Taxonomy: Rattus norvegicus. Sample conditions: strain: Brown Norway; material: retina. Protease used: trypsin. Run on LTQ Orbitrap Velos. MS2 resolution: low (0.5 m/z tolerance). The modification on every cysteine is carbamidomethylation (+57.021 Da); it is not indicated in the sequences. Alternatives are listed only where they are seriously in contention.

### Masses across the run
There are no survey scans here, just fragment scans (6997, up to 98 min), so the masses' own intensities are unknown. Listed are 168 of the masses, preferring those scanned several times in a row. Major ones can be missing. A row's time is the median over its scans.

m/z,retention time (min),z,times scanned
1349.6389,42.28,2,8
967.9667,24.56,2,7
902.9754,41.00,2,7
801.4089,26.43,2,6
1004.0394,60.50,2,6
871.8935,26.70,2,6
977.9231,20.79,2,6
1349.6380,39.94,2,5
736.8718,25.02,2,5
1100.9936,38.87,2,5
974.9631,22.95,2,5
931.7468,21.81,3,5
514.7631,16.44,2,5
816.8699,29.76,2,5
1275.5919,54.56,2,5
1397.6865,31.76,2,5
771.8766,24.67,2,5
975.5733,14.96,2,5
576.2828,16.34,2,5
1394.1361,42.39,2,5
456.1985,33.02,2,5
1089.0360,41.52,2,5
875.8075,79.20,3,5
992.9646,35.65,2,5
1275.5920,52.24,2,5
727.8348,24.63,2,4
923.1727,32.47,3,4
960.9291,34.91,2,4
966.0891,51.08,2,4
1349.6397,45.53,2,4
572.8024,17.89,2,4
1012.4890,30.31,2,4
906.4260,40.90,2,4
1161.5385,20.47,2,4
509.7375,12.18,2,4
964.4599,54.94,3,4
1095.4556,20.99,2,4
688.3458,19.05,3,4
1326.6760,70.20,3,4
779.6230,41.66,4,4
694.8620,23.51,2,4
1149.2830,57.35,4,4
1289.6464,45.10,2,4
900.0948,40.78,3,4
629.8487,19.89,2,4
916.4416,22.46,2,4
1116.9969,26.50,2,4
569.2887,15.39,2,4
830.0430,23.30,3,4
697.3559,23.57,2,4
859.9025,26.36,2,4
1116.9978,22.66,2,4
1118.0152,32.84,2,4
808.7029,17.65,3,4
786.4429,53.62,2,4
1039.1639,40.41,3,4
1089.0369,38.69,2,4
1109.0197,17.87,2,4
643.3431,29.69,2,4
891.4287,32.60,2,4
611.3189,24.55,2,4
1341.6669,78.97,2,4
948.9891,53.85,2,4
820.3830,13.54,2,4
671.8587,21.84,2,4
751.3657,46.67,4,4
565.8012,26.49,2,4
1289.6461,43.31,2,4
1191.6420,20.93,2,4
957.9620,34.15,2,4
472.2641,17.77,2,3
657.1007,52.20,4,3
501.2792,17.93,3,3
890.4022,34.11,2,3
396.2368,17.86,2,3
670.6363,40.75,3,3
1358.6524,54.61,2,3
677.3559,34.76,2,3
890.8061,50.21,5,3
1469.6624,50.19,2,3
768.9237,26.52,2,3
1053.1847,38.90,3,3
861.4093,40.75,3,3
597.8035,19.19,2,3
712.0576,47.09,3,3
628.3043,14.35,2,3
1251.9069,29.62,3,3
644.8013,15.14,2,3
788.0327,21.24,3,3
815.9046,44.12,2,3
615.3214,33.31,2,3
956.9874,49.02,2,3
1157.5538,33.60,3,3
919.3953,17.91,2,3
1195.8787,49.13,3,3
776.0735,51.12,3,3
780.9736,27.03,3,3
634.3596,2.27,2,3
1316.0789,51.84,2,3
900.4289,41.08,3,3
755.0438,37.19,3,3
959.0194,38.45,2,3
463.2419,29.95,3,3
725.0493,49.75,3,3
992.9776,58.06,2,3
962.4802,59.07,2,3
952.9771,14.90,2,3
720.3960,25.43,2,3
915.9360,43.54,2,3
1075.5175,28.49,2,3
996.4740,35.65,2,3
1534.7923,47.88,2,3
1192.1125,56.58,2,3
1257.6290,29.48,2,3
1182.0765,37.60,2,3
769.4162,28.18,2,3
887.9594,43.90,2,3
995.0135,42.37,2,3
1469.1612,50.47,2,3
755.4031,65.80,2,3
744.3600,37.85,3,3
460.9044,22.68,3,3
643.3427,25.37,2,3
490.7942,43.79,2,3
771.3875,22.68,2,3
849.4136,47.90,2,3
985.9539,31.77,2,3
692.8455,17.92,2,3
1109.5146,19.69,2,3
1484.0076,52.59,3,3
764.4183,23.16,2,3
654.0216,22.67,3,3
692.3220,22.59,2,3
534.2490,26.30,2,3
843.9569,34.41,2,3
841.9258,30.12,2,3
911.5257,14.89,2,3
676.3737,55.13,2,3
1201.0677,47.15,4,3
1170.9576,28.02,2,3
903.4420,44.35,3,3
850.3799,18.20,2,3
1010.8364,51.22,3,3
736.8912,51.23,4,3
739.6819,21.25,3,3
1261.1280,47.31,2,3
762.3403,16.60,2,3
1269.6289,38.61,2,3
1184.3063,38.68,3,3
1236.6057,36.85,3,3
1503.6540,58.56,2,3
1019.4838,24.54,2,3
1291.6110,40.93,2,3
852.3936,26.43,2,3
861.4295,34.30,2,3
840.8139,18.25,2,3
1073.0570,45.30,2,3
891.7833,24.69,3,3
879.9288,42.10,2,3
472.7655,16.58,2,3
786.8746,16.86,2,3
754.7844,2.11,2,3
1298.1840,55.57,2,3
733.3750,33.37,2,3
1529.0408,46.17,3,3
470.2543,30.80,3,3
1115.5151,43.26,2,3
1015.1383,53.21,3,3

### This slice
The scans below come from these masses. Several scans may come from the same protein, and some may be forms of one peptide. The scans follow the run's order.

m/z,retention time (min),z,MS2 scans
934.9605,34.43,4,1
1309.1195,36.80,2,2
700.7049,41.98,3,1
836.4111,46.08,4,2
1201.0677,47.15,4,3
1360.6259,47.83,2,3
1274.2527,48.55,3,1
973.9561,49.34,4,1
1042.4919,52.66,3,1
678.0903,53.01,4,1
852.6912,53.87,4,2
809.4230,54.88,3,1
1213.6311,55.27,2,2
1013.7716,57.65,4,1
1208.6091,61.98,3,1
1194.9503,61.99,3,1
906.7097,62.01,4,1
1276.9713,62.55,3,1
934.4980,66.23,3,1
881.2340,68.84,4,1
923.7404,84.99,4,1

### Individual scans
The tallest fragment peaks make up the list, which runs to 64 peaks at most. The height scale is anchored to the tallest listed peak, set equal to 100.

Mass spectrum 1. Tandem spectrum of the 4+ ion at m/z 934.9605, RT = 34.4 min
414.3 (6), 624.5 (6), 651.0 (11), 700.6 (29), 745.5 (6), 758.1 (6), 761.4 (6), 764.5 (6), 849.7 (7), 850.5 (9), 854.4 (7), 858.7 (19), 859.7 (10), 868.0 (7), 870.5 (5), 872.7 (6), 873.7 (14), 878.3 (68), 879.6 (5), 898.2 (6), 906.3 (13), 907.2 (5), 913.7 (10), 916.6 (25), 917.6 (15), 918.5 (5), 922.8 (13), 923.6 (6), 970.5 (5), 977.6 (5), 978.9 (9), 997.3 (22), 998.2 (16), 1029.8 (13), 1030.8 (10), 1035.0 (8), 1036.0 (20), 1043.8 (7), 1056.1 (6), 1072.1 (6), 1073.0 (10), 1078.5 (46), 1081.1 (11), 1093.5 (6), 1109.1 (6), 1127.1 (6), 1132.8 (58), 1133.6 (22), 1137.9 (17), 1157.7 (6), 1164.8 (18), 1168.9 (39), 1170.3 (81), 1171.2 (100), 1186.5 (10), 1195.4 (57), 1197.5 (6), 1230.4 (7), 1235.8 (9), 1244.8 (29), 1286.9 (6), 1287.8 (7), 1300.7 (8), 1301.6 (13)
Ranked matches:
- TVPCGNELHKFLIWDTAGQERFHSLAPMYYR (prob. 30%)
- something unlisted (prob. 70%)
From: Ras-related protein Rab-31 (Rab31, Q6GQP4), if the peptide is right
Marked peaks: y13^2 at 849.7; y14^2 at 878.3; y19^2 at 1171.2; y21^2 at 1301.6; b15^2 at 906.3; b22^2 at 1300.7; b27^3 at 1036.0; b8-NH3 at 854.4; y15^2 or y7 at 913.7

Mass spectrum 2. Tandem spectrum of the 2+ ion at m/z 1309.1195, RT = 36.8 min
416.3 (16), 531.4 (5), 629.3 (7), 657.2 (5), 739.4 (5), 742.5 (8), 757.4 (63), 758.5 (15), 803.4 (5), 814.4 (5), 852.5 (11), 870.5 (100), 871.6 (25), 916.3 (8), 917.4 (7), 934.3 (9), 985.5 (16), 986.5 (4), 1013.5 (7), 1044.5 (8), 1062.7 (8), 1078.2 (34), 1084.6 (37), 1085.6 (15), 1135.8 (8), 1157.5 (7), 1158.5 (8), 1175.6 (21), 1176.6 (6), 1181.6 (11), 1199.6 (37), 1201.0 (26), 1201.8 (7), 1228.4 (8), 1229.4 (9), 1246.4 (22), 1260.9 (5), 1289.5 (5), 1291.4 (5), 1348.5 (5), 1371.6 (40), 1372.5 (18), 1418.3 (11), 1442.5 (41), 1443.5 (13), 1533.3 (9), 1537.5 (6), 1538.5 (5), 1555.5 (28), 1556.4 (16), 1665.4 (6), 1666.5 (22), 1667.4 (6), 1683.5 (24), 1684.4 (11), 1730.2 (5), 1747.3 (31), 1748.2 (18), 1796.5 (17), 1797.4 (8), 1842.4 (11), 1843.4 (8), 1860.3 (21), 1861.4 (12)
Ranked matches:
- SEMDETQIQLAGDDVDLPEDLRK (prob. 99%)
From: Complexin 4 (Cplx4, D3ZM85)
Marked peaks: y3 at 416.3; y4 at 531.4; y6 at 757.4; y7 at 870.5; y8 at 985.5; y9 at 1084.6; y10 at 1199.6; y12 at 1371.6; y13 at 1442.5; y14 at 1555.5; y18^2 at 1013.5; y19^2 at 1078.2; y20^2 at 1135.8; y21^2 at 1201.0; b8 at 934.3; b9 at 1062.7; b10 at 1175.6; b11 at 1246.4; b13 at 1418.3; y6-H2O at 739.4; y7-H2O at 852.5; y10-H2O at 1181.6; b7-H2O at 803.4; b8-H2O at 916.3; b9-H2O at 1044.5; b10-H2O at 1157.5; b10-NH3 at 1158.5; b11-H2O at 1228.4; b11-NH3 at 1229.4; y6 M+1 at 758.5; y7 M+1 at 871.6; y8 M+1 at 986.5; y9 M+1 at 1085.6; b10 M+1 at 1176.6; y12 M+1 at 1372.5; y13 M+1 at 1443.5; y14 M+1 at 1556.4

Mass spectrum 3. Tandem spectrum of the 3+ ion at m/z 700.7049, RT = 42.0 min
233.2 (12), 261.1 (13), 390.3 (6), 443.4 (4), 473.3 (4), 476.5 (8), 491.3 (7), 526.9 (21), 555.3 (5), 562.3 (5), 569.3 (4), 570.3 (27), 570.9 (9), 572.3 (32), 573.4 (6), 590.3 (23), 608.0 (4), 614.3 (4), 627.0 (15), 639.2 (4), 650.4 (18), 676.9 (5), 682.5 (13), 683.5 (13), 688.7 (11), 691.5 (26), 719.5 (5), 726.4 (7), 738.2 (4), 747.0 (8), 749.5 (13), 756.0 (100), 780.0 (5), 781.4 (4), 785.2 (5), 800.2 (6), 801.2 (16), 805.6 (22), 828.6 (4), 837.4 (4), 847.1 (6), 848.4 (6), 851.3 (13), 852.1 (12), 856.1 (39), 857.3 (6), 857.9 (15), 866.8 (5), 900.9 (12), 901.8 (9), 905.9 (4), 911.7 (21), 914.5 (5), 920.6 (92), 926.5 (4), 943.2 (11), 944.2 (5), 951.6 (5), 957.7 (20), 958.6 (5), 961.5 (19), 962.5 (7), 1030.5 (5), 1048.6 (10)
Ranked matches:
- LFETVEELSTPLTAHVTGR (prob. 99%)
From: Retinoid isomerohydrolase (Rpe65, O70276)
Marked peaks: y5 at 569.3; y9 at 951.6; y9^2 at 476.5; y10^2 at 526.9; y11^2 at 570.3; y12^2 at 627.0; y13^2 at 691.5; y14^2 at 756.0; y15^2 at 805.6; y16^2 at 856.1; y17^2 at 920.6; b2 at 261.1; b3 at 390.3; b4 at 491.3; b5 at 590.3; b6 at 719.5; b7 at 848.4; b8 at 961.5; b9 at 1048.6; y13-H2O^2 at 682.5; b5-H2O at 572.3; b9-H2O at 1030.5; a2 at 233.2; b5-H2O M+1 at 573.4; b8 M+1 at 962.5

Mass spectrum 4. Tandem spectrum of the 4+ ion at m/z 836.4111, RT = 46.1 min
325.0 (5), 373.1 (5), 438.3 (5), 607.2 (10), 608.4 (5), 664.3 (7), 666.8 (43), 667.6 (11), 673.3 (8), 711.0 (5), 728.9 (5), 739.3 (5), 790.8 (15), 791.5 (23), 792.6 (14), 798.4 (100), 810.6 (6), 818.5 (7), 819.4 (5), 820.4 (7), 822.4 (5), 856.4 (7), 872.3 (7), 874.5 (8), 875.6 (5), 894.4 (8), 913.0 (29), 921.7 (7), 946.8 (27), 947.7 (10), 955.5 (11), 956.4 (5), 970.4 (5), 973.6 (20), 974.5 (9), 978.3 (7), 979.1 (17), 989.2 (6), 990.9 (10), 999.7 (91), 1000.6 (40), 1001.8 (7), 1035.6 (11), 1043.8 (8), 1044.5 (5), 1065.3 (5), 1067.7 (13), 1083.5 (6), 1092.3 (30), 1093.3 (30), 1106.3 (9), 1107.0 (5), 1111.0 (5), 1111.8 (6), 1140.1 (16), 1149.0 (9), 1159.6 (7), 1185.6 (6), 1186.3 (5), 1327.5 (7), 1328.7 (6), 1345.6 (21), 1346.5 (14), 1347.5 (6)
Ranked matches:
- VDYQTGPIVWGEPGTN[+0.9840]GQHAFYQLIHQGTK (prob. 60%)
- VDYQTGPIVWGEPGTNGQHAFYQLIHQ[+0.9840]GTK (prob. 10%)
- VDYQTGPIVWGEPGTNGQ[+0.9840]HAFYQLIHQGTK (prob. 10%)
- VDYQTGPIVWGEPGTNGQHAFYQ[+0.9840]LIHQGTK (prob. 10%)
- something unlisted (prob. 10%)
The doubt is over which residue is modified.
From: Glucose-6-phosphate isomerase (Gpi, Q6P6V0)
Marked peaks for the first candidate: y18^2 at 999.7; y18^3 at 666.8; y20^2 at 1092.3; y21^2 at 1185.6; y21^3 at 790.8; y25^3 at 913.0; y26^3 at 946.8; y28^3 at 1043.8; b5 at 607.2; b6 at 664.3; b8 at 874.5; b9 at 973.6; b10 at 1159.6; b12 at 1345.6; b12^2 at 673.3; b8-H2O at 856.4; b9-H2O at 955.5; b12-H2O at 1327.5; b5 M+1 at 608.4; b8 M+1 at 875.6; b9 M+1 at 974.5; b12-H2O M+1 at 1328.7; b12 M+1 at 1346.5

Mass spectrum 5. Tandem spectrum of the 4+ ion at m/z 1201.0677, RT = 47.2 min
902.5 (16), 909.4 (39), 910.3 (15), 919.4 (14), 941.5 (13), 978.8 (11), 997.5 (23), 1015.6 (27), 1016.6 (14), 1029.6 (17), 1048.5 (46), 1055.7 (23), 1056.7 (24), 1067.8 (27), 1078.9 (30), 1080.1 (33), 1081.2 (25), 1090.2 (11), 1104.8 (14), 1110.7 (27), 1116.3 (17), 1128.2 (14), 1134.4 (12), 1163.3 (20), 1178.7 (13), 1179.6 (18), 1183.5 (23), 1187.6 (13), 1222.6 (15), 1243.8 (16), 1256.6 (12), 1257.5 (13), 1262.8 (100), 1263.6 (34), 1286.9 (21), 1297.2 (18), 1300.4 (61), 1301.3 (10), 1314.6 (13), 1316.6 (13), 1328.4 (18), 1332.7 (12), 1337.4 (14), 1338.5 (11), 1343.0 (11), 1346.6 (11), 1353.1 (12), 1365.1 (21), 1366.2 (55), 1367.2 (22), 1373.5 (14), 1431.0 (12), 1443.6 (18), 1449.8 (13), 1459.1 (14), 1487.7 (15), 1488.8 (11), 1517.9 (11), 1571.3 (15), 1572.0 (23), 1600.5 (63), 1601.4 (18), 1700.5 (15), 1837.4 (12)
Ranked matches: no reliable match

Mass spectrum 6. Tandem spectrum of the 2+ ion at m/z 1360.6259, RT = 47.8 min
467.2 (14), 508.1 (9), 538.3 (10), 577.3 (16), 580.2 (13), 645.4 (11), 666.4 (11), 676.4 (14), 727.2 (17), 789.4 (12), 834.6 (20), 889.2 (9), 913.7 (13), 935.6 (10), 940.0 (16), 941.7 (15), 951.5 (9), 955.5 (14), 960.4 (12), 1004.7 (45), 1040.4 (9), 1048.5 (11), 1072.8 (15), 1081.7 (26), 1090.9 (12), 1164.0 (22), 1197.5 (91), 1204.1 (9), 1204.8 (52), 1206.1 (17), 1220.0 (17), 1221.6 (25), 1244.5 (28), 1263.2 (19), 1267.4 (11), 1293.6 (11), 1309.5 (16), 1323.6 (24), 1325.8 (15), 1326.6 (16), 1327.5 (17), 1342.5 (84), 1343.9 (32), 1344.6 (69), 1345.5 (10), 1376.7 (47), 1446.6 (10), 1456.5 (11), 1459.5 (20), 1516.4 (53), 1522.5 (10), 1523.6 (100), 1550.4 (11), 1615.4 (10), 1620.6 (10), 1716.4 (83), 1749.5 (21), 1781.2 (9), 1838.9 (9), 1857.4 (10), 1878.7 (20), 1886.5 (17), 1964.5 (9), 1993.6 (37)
Ranked matches:
- YGAFVKPAAVTVGDFPEEDYGLDEM (prob. 99%)
From: Tubulin-folding cofactor B (Tbcb, Q1RP74)
Marked peaks: y6 at 727.2; y10 at 1197.5; y11 at 1344.6; y12 at 1459.5; y13 at 1516.4; y14 at 1615.4; y15 at 1716.4; y17 at 1886.5; b5 at 538.3; b6 at 666.4; b10 at 1004.7; b12 at 1204.8; b14 at 1376.7; b15 at 1523.6; b16 at 1620.6; b18 at 1878.7; b18^2 at 940.0; b19 at 1993.6; b22^2 at 1164.0; b23^2 at 1221.6; b13-NH3 at 1244.5; y11 M+1 at 1345.5

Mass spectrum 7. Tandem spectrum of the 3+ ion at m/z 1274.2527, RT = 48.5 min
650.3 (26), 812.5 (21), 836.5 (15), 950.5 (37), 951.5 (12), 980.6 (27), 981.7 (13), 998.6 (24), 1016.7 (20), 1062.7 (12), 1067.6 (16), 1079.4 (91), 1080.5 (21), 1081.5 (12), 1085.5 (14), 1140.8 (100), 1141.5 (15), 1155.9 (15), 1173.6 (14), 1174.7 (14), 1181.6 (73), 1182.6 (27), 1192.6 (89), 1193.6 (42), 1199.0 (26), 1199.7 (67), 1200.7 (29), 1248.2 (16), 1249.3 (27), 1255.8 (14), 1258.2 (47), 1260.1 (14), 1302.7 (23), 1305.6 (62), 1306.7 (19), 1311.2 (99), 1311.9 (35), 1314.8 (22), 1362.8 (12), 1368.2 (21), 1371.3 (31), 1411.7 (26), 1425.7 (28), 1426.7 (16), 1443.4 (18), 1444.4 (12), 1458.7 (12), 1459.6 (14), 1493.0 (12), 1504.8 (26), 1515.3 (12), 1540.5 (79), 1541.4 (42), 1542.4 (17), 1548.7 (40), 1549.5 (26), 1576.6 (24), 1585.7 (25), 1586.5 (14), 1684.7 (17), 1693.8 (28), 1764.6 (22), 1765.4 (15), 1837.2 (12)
Ranked matches:
- FLHTALESVSNPEDPECESEGWLLENSVSETWK picked at isotope +1 (prob. 99%)
From: Peripherin-2 (Prph2, P17438)
Marked peaks: y5 at 650.3; y7 at 836.5; y8 at 950.5; y9 at 1079.4; y10 at 1192.6; y11 at 1305.6; y13 at 1548.7; y19^2 at 1140.8; y22^2 at 1311.2; y23^2 at 1368.2; y24^2 at 1411.7; y26^2 at 1504.8; b7 at 812.5; b9 at 998.6; b10 at 1085.5; b11 at 1199.7; b13 at 1425.7; b14 at 1540.5; b22^2 at 1258.2; b23^2 at 1314.8; b24^2 at 1371.3; b26^2 at 1493.0; b28^2 at 1585.7; b30^2 at 1693.8; b10-H2O at 1067.6; b11-H2O at 1181.6; b30-H2O^2 at 1684.7; y32^2 or b32^2 at 1837.2; y8 M+1 at 951.5; y9 M+1 at 1080.5; y10 M+1 at 1193.6; b11 M+1 at 1200.7; y11 M+1 at 1306.7; b13 M+1 at 1426.7; b14 M+1 at 1541.4; y13 M+1 at 1549.5

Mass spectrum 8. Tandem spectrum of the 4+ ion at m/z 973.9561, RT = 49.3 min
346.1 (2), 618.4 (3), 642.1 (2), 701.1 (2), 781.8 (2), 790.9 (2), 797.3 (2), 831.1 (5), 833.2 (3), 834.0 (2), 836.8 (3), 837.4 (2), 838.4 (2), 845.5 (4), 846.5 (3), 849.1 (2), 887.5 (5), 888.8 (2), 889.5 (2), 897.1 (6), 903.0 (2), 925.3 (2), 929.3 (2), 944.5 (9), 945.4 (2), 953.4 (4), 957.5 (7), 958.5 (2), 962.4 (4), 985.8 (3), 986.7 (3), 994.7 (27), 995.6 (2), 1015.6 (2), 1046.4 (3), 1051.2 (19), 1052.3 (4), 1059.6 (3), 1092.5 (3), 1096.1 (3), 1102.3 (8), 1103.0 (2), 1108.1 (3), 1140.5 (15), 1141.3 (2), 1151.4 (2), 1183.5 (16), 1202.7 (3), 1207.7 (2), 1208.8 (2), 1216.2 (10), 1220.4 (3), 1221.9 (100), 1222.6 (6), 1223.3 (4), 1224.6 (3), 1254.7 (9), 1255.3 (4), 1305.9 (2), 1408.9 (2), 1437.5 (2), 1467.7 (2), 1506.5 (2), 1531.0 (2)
Ranked matches:
- MVDEDQDEEEEKDSILGQLQNLQNMDLDTIKEK (prob. 99%)
From: Complexin 4 (Cplx4, D3ZM85)
Marked peaks: y5 at 618.4; y9 at 1092.5; y14^2 at 845.5; y17^2 at 994.7; y18^2 at 1051.2; y29^3 at 1140.5; y30^3 at 1183.5; y31^3 at 1221.9; y32^3 at 1254.7; b3 at 346.1; b7 at 833.2; b8 at 962.4; b10 at 1220.4; b16^2 at 953.4; y8-NH3 or b16-H2O^2 at 944.5; b7 M+1 at 834.0

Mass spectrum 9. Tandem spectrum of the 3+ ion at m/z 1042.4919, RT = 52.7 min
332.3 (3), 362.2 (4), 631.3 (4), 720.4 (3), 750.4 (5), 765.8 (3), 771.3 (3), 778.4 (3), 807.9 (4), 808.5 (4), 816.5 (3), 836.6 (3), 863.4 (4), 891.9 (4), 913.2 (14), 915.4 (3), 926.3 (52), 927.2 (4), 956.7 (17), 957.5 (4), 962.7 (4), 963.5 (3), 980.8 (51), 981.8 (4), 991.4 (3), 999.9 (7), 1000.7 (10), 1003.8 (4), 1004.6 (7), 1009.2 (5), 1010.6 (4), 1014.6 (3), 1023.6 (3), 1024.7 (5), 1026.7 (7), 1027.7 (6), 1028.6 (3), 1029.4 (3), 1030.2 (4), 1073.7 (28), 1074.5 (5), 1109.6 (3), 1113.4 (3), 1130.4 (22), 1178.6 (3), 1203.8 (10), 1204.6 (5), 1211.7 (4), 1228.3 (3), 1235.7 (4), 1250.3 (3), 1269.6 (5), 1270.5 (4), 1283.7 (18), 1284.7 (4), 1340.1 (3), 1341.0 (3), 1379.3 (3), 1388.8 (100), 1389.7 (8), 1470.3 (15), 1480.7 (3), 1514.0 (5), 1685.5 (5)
Ranked matches:
- VSYPLCFIFSSPLGCKPEQQMMYAGSK (prob. 99%)
From: Glia maturation factor beta (Gmfb, Q63228)
Marked peaks: y4 at 362.2; y8 at 915.4; y11 at 1269.6; y14^2 at 807.9; y16^2 at 913.2; y17^2 at 956.7; y18^2 at 999.9; y19^2 at 1073.7; y20^2 at 1130.4; y21^2 at 1203.8; y22^2 at 1283.7; y23^2 at 1340.1; y24^2 at 1388.8; y24^3 at 926.3; y25^2 at 1470.3; y25^3 at 980.8; y26^2 at 1514.0; b6 at 720.4; b21^2 at 1235.7; b9-H2O at 1109.6; y11 M+1 at 1270.5

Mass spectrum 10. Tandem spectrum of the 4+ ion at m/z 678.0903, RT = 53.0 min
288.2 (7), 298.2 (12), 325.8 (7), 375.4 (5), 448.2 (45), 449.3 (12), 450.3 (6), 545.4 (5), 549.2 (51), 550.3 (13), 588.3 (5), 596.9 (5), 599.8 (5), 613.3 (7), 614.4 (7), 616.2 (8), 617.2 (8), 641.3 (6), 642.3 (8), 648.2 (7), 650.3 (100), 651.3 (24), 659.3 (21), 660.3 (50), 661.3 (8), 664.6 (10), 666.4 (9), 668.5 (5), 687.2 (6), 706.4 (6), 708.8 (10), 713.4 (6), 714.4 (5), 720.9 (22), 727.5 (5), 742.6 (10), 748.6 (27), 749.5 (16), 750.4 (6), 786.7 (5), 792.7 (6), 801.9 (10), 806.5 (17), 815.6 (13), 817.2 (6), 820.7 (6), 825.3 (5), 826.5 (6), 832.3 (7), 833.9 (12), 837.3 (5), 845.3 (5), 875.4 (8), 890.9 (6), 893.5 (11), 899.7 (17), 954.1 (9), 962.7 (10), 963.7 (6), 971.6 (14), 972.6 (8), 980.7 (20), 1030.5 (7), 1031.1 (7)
Ranked matches: not identified

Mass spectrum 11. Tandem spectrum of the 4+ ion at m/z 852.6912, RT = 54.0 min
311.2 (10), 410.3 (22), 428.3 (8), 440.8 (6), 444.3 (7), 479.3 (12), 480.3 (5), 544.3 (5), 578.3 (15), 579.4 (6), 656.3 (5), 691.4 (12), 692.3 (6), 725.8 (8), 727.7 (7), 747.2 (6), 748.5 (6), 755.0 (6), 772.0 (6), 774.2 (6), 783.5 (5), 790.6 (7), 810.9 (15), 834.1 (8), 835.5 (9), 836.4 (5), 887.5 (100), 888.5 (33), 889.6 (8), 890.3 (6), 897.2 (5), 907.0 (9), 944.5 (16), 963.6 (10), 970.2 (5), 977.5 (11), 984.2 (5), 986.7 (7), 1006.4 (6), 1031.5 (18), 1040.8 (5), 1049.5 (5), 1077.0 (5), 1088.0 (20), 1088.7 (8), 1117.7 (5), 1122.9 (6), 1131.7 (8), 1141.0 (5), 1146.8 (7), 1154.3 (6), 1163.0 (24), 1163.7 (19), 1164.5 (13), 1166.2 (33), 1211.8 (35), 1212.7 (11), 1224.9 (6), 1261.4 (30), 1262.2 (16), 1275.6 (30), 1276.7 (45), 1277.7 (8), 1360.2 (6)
Ranked matches:
- RFEETGQELTELLEEEKLSCVPVLVFANK (prob. 90%)
From: ADP-ribosylation factor-like protein 3 (Arl3, P37996)
Marked peaks: y4 at 479.3; y5 at 578.3; y6 at 691.4; y7 at 790.6; y8 at 887.5; y8^2 at 444.3; y9 at 986.7; b8 at 977.5; b17^2 at 1031.5; b18^3 at 725.8; b19^2 at 1131.7; b20^2 at 1211.8; b21^2 at 1261.4; b24^3 at 944.5; b4-H2O at 544.3; a10 at 1163.7; b18^2 or b28^3 at 1088.0; y4 M+1 at 480.3; y5 M+1 at 579.4; y6 M+1 at 692.3; y8 M+1 at 888.5

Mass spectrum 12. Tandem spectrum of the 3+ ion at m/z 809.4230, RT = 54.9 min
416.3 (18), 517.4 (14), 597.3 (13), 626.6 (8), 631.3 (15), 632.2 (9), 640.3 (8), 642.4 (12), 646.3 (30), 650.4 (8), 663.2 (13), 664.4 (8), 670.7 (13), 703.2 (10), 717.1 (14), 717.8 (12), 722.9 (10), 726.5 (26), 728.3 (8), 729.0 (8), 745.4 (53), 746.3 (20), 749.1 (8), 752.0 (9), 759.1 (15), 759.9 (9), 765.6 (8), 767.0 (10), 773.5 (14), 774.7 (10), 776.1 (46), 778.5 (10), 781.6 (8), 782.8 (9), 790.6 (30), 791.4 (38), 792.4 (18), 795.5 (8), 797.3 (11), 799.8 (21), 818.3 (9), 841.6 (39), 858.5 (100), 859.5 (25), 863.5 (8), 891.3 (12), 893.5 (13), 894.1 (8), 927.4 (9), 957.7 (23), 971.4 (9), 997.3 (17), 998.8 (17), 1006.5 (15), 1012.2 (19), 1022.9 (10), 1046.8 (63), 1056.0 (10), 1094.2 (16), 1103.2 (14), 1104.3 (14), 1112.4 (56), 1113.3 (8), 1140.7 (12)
Ranked matches:
- ISTESIQTYEETSVIVETVIGK (prob. 90%)
From: Filensin (Bfsp1, F1M8F1)
Marked peaks: y4 at 416.3; y5 at 517.4; y6 at 646.3; y7 at 745.4; y8 at 858.5; y9 at 957.7; y18^2 at 998.8; b6 at 631.3; b15^2 at 841.6; b16^2 at 891.3; b20^2 at 1112.4; b21^2 at 1140.7; y7-NH3 at 728.3; b14-H2O^2 at 776.1; b19-H2O^2 at 1046.8; y7 M+1 at 746.3; y8 M+1 at 859.5

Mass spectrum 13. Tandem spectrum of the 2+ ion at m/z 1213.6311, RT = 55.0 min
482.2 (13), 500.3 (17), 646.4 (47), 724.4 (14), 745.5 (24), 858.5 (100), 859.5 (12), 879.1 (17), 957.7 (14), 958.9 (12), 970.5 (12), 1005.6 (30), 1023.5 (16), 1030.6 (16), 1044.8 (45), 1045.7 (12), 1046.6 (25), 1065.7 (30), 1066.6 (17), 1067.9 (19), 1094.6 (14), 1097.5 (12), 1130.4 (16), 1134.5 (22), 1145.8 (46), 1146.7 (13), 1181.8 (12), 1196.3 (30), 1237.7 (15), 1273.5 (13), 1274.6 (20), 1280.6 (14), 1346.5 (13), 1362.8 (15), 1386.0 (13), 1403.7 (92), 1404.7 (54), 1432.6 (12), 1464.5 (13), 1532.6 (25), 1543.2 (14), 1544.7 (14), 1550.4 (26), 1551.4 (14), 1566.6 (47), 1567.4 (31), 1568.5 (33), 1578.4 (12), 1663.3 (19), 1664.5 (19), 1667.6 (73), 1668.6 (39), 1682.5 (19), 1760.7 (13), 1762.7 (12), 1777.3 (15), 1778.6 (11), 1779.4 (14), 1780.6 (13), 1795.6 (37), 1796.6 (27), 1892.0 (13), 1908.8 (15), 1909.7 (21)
Same neutral mass as scan 12, in a different charge state and at about the same time. The peaks in common include that scan's y6, y7 and y8.
Ranked matches:
- ISTESIQTYEETSVIVETVIGK (prob. 99%)
From: Filensin (Bfsp1, F1M8F1)
Marked peaks: y6 at 646.4; y7 at 745.5; y8 at 858.5; y10 at 1044.8; y11 at 1145.8; y12 at 1274.6; y13 at 1403.7; y14 at 1566.6; y15 at 1667.6; y16 at 1795.6; y17 at 1908.8; b9 at 1023.5; b14 at 1568.5; b17 at 1909.7; b10-H2O at 1134.5; b16-H2O at 1762.7; b5-H2O or y5-NH3 at 500.3; b17-H2O or y17-NH3 at 1892.0; y8 M+1 at 859.5; y10 M+1 at 1045.7; y11 M+1 at 1146.7; y13 M+1 at 1404.7; y14 M+1 at 1567.4; y15 M+1 at 1668.6; y16 M+1 at 1796.6

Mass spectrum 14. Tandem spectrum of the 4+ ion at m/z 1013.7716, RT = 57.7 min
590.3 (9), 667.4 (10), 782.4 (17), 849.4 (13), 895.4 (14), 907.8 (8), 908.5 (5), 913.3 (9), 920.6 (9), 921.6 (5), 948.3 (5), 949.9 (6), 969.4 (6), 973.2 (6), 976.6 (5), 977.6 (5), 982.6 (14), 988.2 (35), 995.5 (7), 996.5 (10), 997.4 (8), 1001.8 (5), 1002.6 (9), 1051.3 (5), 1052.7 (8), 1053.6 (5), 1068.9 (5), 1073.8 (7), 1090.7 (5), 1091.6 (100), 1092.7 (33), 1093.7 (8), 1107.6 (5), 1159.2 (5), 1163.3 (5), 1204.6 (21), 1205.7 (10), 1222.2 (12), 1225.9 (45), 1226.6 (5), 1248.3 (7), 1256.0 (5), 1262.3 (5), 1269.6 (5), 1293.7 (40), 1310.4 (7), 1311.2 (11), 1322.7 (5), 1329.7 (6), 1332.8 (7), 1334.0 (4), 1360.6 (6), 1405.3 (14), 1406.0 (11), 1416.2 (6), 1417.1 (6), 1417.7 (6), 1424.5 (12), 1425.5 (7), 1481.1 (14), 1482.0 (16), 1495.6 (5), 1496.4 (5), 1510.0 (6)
Ranked matches:
- KGEAIGFYSVKPTGSLCASFLTQNYQLPVLDTMFIR (prob. 90%)
From: Family with sequence similarity 169, member A (Fam169a, A0A8I6G2A6)
Marked peaks: y5 at 667.4; y6 at 782.4; y7 at 895.4; y9 at 1091.6; y10 at 1204.6; y11 at 1332.8; y12 at 1495.6; b21^2 at 1107.6; b23^2 at 1222.2; b26^2 at 1424.5; b27^2 at 1481.1; b27^3 at 988.2; b35^3 at 1293.7; b8-NH3 at 849.4; b14-H2O at 1417.7; y9 M+1 at 1092.7; y10 M+1 at 1205.7

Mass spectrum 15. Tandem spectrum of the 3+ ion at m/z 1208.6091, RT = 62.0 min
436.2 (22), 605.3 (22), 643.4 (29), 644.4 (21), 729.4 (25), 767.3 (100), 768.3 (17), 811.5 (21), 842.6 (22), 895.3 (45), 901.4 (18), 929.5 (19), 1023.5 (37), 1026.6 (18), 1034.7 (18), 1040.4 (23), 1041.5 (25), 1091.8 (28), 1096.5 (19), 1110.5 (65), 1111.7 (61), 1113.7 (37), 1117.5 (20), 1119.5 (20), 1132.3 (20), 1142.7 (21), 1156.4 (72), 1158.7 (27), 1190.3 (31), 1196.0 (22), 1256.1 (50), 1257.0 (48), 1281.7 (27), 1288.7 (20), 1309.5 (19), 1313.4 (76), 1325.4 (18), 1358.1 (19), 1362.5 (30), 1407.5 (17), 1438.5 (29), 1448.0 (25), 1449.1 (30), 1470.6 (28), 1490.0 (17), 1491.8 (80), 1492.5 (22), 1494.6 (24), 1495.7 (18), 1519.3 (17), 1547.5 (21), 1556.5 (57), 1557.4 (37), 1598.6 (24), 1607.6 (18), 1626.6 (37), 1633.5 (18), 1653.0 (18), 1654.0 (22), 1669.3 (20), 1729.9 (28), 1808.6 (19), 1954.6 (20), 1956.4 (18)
Ranked matches:
- EAALKESGDVLLSGADIFAELGEVVSGAKPAYCEK (prob. 99%)
From: Ketimine reductase mu-crystallin (Crym, Q9QYU4)
Marked peaks: y3 at 436.2; y6 at 767.3; y7 at 895.3; y9 at 1023.5; y10 at 1110.5; y14 at 1494.6; y15 at 1607.6; y19^2 at 1034.7; y22^2 at 1156.4; y24^2 at 1256.1; y26^2 at 1362.5; y28^2 at 1448.0; y29^2 at 1491.8; y30^2 at 1556.5; b7 at 729.4; b9 at 901.4; b11 at 1113.7; b13 at 1313.4; b23^2 at 1158.7; b11-NH3 at 1096.5; y6 M+1 at 768.3; y14 M+1 at 1495.7

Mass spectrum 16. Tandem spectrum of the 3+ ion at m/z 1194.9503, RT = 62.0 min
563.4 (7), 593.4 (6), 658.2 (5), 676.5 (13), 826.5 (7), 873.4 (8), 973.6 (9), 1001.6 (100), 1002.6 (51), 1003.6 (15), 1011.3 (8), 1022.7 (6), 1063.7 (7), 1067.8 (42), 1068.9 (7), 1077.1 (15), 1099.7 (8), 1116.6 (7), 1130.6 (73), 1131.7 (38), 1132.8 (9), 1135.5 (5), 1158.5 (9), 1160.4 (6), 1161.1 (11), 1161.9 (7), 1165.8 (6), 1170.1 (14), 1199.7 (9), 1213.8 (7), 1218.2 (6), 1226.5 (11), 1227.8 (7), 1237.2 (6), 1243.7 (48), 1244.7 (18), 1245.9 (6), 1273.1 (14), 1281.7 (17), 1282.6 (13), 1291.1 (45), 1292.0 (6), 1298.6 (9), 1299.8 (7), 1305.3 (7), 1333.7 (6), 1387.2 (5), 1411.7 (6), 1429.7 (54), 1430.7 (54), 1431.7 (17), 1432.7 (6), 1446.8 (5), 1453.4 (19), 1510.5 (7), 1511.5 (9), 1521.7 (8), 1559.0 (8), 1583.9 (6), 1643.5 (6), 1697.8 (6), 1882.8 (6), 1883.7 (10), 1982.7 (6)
Ranked matches:
- N[+0.9840]LVTLPHTTATAILCSDETIWLEPEVLFSGPR picked at isotope +1 (prob. 80%)
- NLVTLPHTTATAILCSDETIWLEPEVLFSGPR picked at isotope +2 (prob. 5%)
The extra dalton could be deamidation or an isotope peak.
From: Retinoid isomerohydrolase (Rpe65, O70276)
Marked peaks for the first candidate: y5 at 563.4; y6 at 676.5; y9 at 1001.6; y10 at 1130.6; y11 at 1243.7; y12 at 1429.7; y18^2 at 1067.8; b20^2 at 1077.1; b21^2 at 1170.1; b23^2 at 1291.1; b27^2 at 1510.5; b28^2 at 1583.9; y12-H2O at 1411.7; b21-H2O^2 at 1161.1; b22^2 or y11-NH3 at 1226.5; y9 M+1 at 1002.6; y10 M+1 at 1131.7; y11 M+1 at 1244.7; y12 M+1 at 1430.7

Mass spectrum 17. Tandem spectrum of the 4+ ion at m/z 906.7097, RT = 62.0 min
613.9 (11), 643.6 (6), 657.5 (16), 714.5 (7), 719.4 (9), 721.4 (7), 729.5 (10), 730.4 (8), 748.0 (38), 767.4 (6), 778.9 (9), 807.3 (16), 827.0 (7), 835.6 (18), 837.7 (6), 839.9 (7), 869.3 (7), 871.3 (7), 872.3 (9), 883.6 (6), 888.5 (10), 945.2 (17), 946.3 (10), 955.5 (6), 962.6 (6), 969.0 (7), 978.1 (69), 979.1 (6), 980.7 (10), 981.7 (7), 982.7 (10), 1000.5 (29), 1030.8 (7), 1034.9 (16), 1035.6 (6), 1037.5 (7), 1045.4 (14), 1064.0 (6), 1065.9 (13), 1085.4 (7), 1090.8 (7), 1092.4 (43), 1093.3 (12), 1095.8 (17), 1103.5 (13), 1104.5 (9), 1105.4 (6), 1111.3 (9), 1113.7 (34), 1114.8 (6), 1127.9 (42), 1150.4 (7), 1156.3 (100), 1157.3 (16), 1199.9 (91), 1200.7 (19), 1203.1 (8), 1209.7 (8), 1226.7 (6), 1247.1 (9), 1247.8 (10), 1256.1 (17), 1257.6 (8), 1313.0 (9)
The same neutral mass as scan 15, at another charge and at about the same time. Shared peaks include that scan's b7, b11, y6, y19^2, y22^2 and y24^2.
Ranked matches:
- EAALKESGDVLLSGADIFAELGEVVSGAKPAYCEK (prob. 99%)
From: Ketimine reductase mu-crystallin (Crym, Q9QYU4)
Marked peaks: y6 at 767.4; y13^2 at 719.4; y14^2 at 748.0; y18^2 at 978.1; y19^2 at 1034.9; y20^2 at 1092.4; y21^2 at 1127.9; y22^2 at 1156.3; y23^2 at 1199.9; y24^2 at 1256.1; y25^2 at 1313.0; b7 at 729.5; b10 at 1000.5; b11 at 1113.7; b12 at 1226.7; b12^2 at 613.9; b13^2 at 657.5; b15^2 at 721.4; b16^2 at 778.9; b17^2 at 835.6; b21^2 at 1065.9; b25^2 at 1257.6; b9-H2O at 883.6; b11 M+1 at 1114.8

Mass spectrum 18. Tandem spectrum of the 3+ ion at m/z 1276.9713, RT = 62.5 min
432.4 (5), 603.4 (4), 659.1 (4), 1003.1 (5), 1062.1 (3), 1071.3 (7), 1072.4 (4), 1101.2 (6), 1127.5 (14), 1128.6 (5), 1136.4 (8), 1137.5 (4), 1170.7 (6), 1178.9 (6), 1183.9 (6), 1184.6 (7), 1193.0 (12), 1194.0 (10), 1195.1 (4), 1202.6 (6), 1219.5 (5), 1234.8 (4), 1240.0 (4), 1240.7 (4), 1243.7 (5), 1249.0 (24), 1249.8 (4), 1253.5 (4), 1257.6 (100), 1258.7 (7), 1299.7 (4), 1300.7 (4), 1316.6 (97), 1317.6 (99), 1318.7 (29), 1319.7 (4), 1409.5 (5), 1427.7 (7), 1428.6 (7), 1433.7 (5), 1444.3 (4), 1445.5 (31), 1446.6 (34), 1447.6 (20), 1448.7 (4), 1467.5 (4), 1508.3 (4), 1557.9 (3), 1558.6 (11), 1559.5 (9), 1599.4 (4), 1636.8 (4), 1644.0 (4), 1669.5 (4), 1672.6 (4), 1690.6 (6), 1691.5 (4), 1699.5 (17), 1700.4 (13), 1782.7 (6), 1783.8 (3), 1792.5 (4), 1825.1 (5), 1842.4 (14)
Ranked matches:
- ELSLAGNELKDEGAQLLCESLLEPGCQLESLWVK (prob. 90%)
From: Ribonuclease inhibitor (Rnh1, P29315)
Marked peaks: y10 at 1219.5; y11 at 1316.6; y12 at 1445.5; y13 at 1558.6; y26^2 at 1508.3; b11 at 1170.7; b21^2 at 1136.4; b29^2 at 1599.4; b31^2 at 1699.5; b32^2 at 1792.5; b33^2 at 1842.4; y10-NH3 at 1202.6; b14-H2O at 1409.5; b23-NH3^2 at 1249.0; b21-NH3^2 or b21-H2O^2 at 1127.5; y11 M+1 at 1317.6; y12 M+1 at 1446.6; y13 M+1 at 1559.5

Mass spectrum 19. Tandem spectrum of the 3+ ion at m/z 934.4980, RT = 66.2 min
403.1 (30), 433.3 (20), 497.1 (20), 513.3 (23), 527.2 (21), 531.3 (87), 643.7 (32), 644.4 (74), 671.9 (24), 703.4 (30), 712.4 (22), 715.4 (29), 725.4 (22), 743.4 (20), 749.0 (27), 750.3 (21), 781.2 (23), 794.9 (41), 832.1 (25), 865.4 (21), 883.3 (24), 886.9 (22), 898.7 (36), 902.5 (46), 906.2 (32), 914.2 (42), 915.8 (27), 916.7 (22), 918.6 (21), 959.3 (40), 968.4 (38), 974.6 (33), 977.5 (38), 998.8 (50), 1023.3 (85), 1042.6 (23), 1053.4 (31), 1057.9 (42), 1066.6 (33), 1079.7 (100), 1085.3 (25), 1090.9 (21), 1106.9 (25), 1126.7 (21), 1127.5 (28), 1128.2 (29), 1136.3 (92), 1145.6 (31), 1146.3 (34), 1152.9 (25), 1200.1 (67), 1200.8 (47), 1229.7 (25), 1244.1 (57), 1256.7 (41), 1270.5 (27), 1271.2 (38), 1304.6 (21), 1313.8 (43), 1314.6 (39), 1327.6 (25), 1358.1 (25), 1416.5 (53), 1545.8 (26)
Ranked matches:
- TTLPEFDKEELLQCVLQLIQLDR (prob. 99%)
From: Branched-chain-amino-acid aminotransferase, cytosolic (Bcat1, P54690)
Marked peaks: y3 at 403.1; y4 at 531.3; y5 at 644.4; y8 at 998.8; y12^2 at 750.3; y20^2 at 1244.1; b15^2 at 902.5; b16^2 at 959.3; b17^2 at 1023.3; b18^2 at 1079.7; b19^2 at 1136.3; b20^2 at 1200.1; b21^2 at 1256.7; y4-H2O at 513.3; b19-H2O^2 or b19-NH3^2 at 1127.5

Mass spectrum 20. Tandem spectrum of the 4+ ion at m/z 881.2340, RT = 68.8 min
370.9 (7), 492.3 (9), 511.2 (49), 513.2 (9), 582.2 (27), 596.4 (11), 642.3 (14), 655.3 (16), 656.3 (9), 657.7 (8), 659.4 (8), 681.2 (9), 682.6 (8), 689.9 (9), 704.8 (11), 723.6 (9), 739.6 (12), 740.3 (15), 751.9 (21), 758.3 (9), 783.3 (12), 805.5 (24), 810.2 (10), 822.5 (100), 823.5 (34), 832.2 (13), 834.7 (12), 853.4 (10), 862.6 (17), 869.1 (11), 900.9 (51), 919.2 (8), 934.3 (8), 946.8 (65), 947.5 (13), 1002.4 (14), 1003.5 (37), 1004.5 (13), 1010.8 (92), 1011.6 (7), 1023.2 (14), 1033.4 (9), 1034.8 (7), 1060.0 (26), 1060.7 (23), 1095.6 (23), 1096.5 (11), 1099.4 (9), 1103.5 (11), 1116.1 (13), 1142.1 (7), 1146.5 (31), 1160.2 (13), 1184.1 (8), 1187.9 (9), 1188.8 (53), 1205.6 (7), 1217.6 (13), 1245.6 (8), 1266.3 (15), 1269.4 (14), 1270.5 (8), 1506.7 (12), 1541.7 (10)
Ranked matches:
- LPENVVAVPNLGEAVQDADLLVFVIPHQFIHK (prob. 90%)
From: a variant or close relative of Glycerol-3-phosphate dehydrogenase [NAD(+)], cytoplasmic (Gpd1, O35077)
Marked peaks: y12^2 at 739.6; y16^2 at 946.8; y17^2 at 1010.8; y18^2 at 1060.0; y19^2 at 1095.6; y20^2 at 1160.2; y21^2 at 1188.8; y22^2 at 1245.6; y24^3 at 900.9; b7 at 723.6; b8 at 822.5; b10 at 1033.4; b11 at 1146.5; b20^2 at 1023.2; y5-NH3 at 655.3; b8-NH3 at 805.5; b8 M+1 at 823.5

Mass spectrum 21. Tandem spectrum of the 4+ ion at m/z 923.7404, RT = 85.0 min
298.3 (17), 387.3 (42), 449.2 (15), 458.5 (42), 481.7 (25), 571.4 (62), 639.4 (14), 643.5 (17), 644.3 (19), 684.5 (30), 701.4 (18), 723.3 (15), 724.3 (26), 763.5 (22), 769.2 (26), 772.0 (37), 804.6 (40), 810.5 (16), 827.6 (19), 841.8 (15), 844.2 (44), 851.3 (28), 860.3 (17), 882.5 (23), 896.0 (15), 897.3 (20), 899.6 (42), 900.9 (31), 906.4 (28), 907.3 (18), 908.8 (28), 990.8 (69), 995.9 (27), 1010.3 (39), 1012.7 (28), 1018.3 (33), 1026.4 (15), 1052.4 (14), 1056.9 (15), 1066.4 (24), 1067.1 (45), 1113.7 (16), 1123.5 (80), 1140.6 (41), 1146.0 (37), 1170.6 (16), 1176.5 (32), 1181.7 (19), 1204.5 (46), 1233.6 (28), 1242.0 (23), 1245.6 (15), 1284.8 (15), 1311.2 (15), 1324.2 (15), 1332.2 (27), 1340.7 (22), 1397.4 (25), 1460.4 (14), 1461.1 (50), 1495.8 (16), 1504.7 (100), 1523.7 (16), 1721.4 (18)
Ranked matches:
- IIHQDGYSLEECLEFIAIIYGNTLQSILAIVR (prob. 99%)
From: G protein subunit alpha transducin 1 (Gnat1, D3ZSS5)
Marked peaks: y3 at 387.3; y4 at 458.5; y5 at 571.4; y6 at 684.5; y8 at 899.6; y9 at 1012.7; y10 at 1113.7; y12 at 1284.8; b11^2 at 643.5; b17^2 at 1010.3; b18^2 at 1066.4; b19^2 at 1123.5; b23^2 at 1340.7; b24^2 at 1397.4; b25^2 at 1461.1; b26^2 at 1504.7; y8-NH3 at 882.5; b26-H2O^2 at 1495.8; b20^2 or y21^2 at 1204.5

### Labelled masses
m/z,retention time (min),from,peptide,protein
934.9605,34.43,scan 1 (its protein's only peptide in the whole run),TVPCGNELHKFLIWDTAGQERFHSLAPMYYR (only a guess),"Rab31, if the peptide is right (rests on one peptide)"
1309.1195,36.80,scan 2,SEMDETQIQLAGDDVDLPEDLRK,Cplx4
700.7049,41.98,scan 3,LFETVEELSTPLTAHVTGR,Rpe65
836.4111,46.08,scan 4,VDYQTGPIVWGEPGTN[+0.9840]GQHAFYQLIHQGTK (site uncertain),Gpi
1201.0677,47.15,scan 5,unlabelled,-
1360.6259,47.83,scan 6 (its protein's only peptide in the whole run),YGAFVKPAAVTVGDFPEEDYGLDEM,Tbcb (rests on one peptide)
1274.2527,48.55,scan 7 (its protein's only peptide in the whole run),FLHTALESVSNPEDPECESEGWLLENSVSETWK picked at isotope +1,Prph2 (rests on one peptide)
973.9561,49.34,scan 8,MVDEDQDEEEEKDSILGQLQNLQNMDLDTIKEK,Cplx4
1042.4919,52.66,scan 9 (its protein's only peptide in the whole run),VSYPLCFIFSSPLGCKPEQQMMYAGSK,Gmfb (rests on one peptide)
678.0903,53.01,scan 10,unlabelled,-
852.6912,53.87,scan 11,RFEETGQELTELLEEEKLSCVPVLVFANK,Arl3
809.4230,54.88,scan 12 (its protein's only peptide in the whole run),ISTESIQTYEETSVIVETVIGK,Bfsp1 (rests on one peptide)
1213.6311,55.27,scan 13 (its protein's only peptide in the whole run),ISTESIQTYEETSVIVETVIGK,Bfsp1 (rests on one peptide)
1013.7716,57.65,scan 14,KGEAIGFYSVKPTGSLCASFLTQNYQLPVLDTMFIR,Fam169a
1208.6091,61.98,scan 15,EAALKESGDVLLSGADIFAELGEVVSGAKPAYCEK,Crym
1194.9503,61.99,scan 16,N[+0.9840]LVTLPHTTATAILCSDETIWLEPEVLFSGPR picked at isotope +1 (uncertain),Rpe65
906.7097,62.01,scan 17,EAALKESGDVLLSGADIFAELGEVVSGAKPAYCEK,Crym
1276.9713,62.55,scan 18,ELSLAGNELKDEGAQLLCESLLEPGCQLESLWVK,Rnh1
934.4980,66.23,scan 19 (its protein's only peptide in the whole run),TTLPEFDKEELLQCVLQLIQLDR,Bcat1 (rests on one peptide)
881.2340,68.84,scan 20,LPENVVAVPNLGEAVQDADLLVFVIPHQFIHK,a variant or close relative of Gpd1
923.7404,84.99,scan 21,IIHQDGYSLEECLEFIAIIYGNTLQSILAIVR,Gnat1

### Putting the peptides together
- Scans 2 and 8: 2 peptides of Complexin 4 (Cplx4, D3ZM85). These scans cover residues 86-141 of its 160 residues.
- Scans 3 and 16: 2 peptides of Retinoid isomerohydrolase (Rpe65, O70276). These scans cover residues 15-33 and 382-413 of its 533 residues.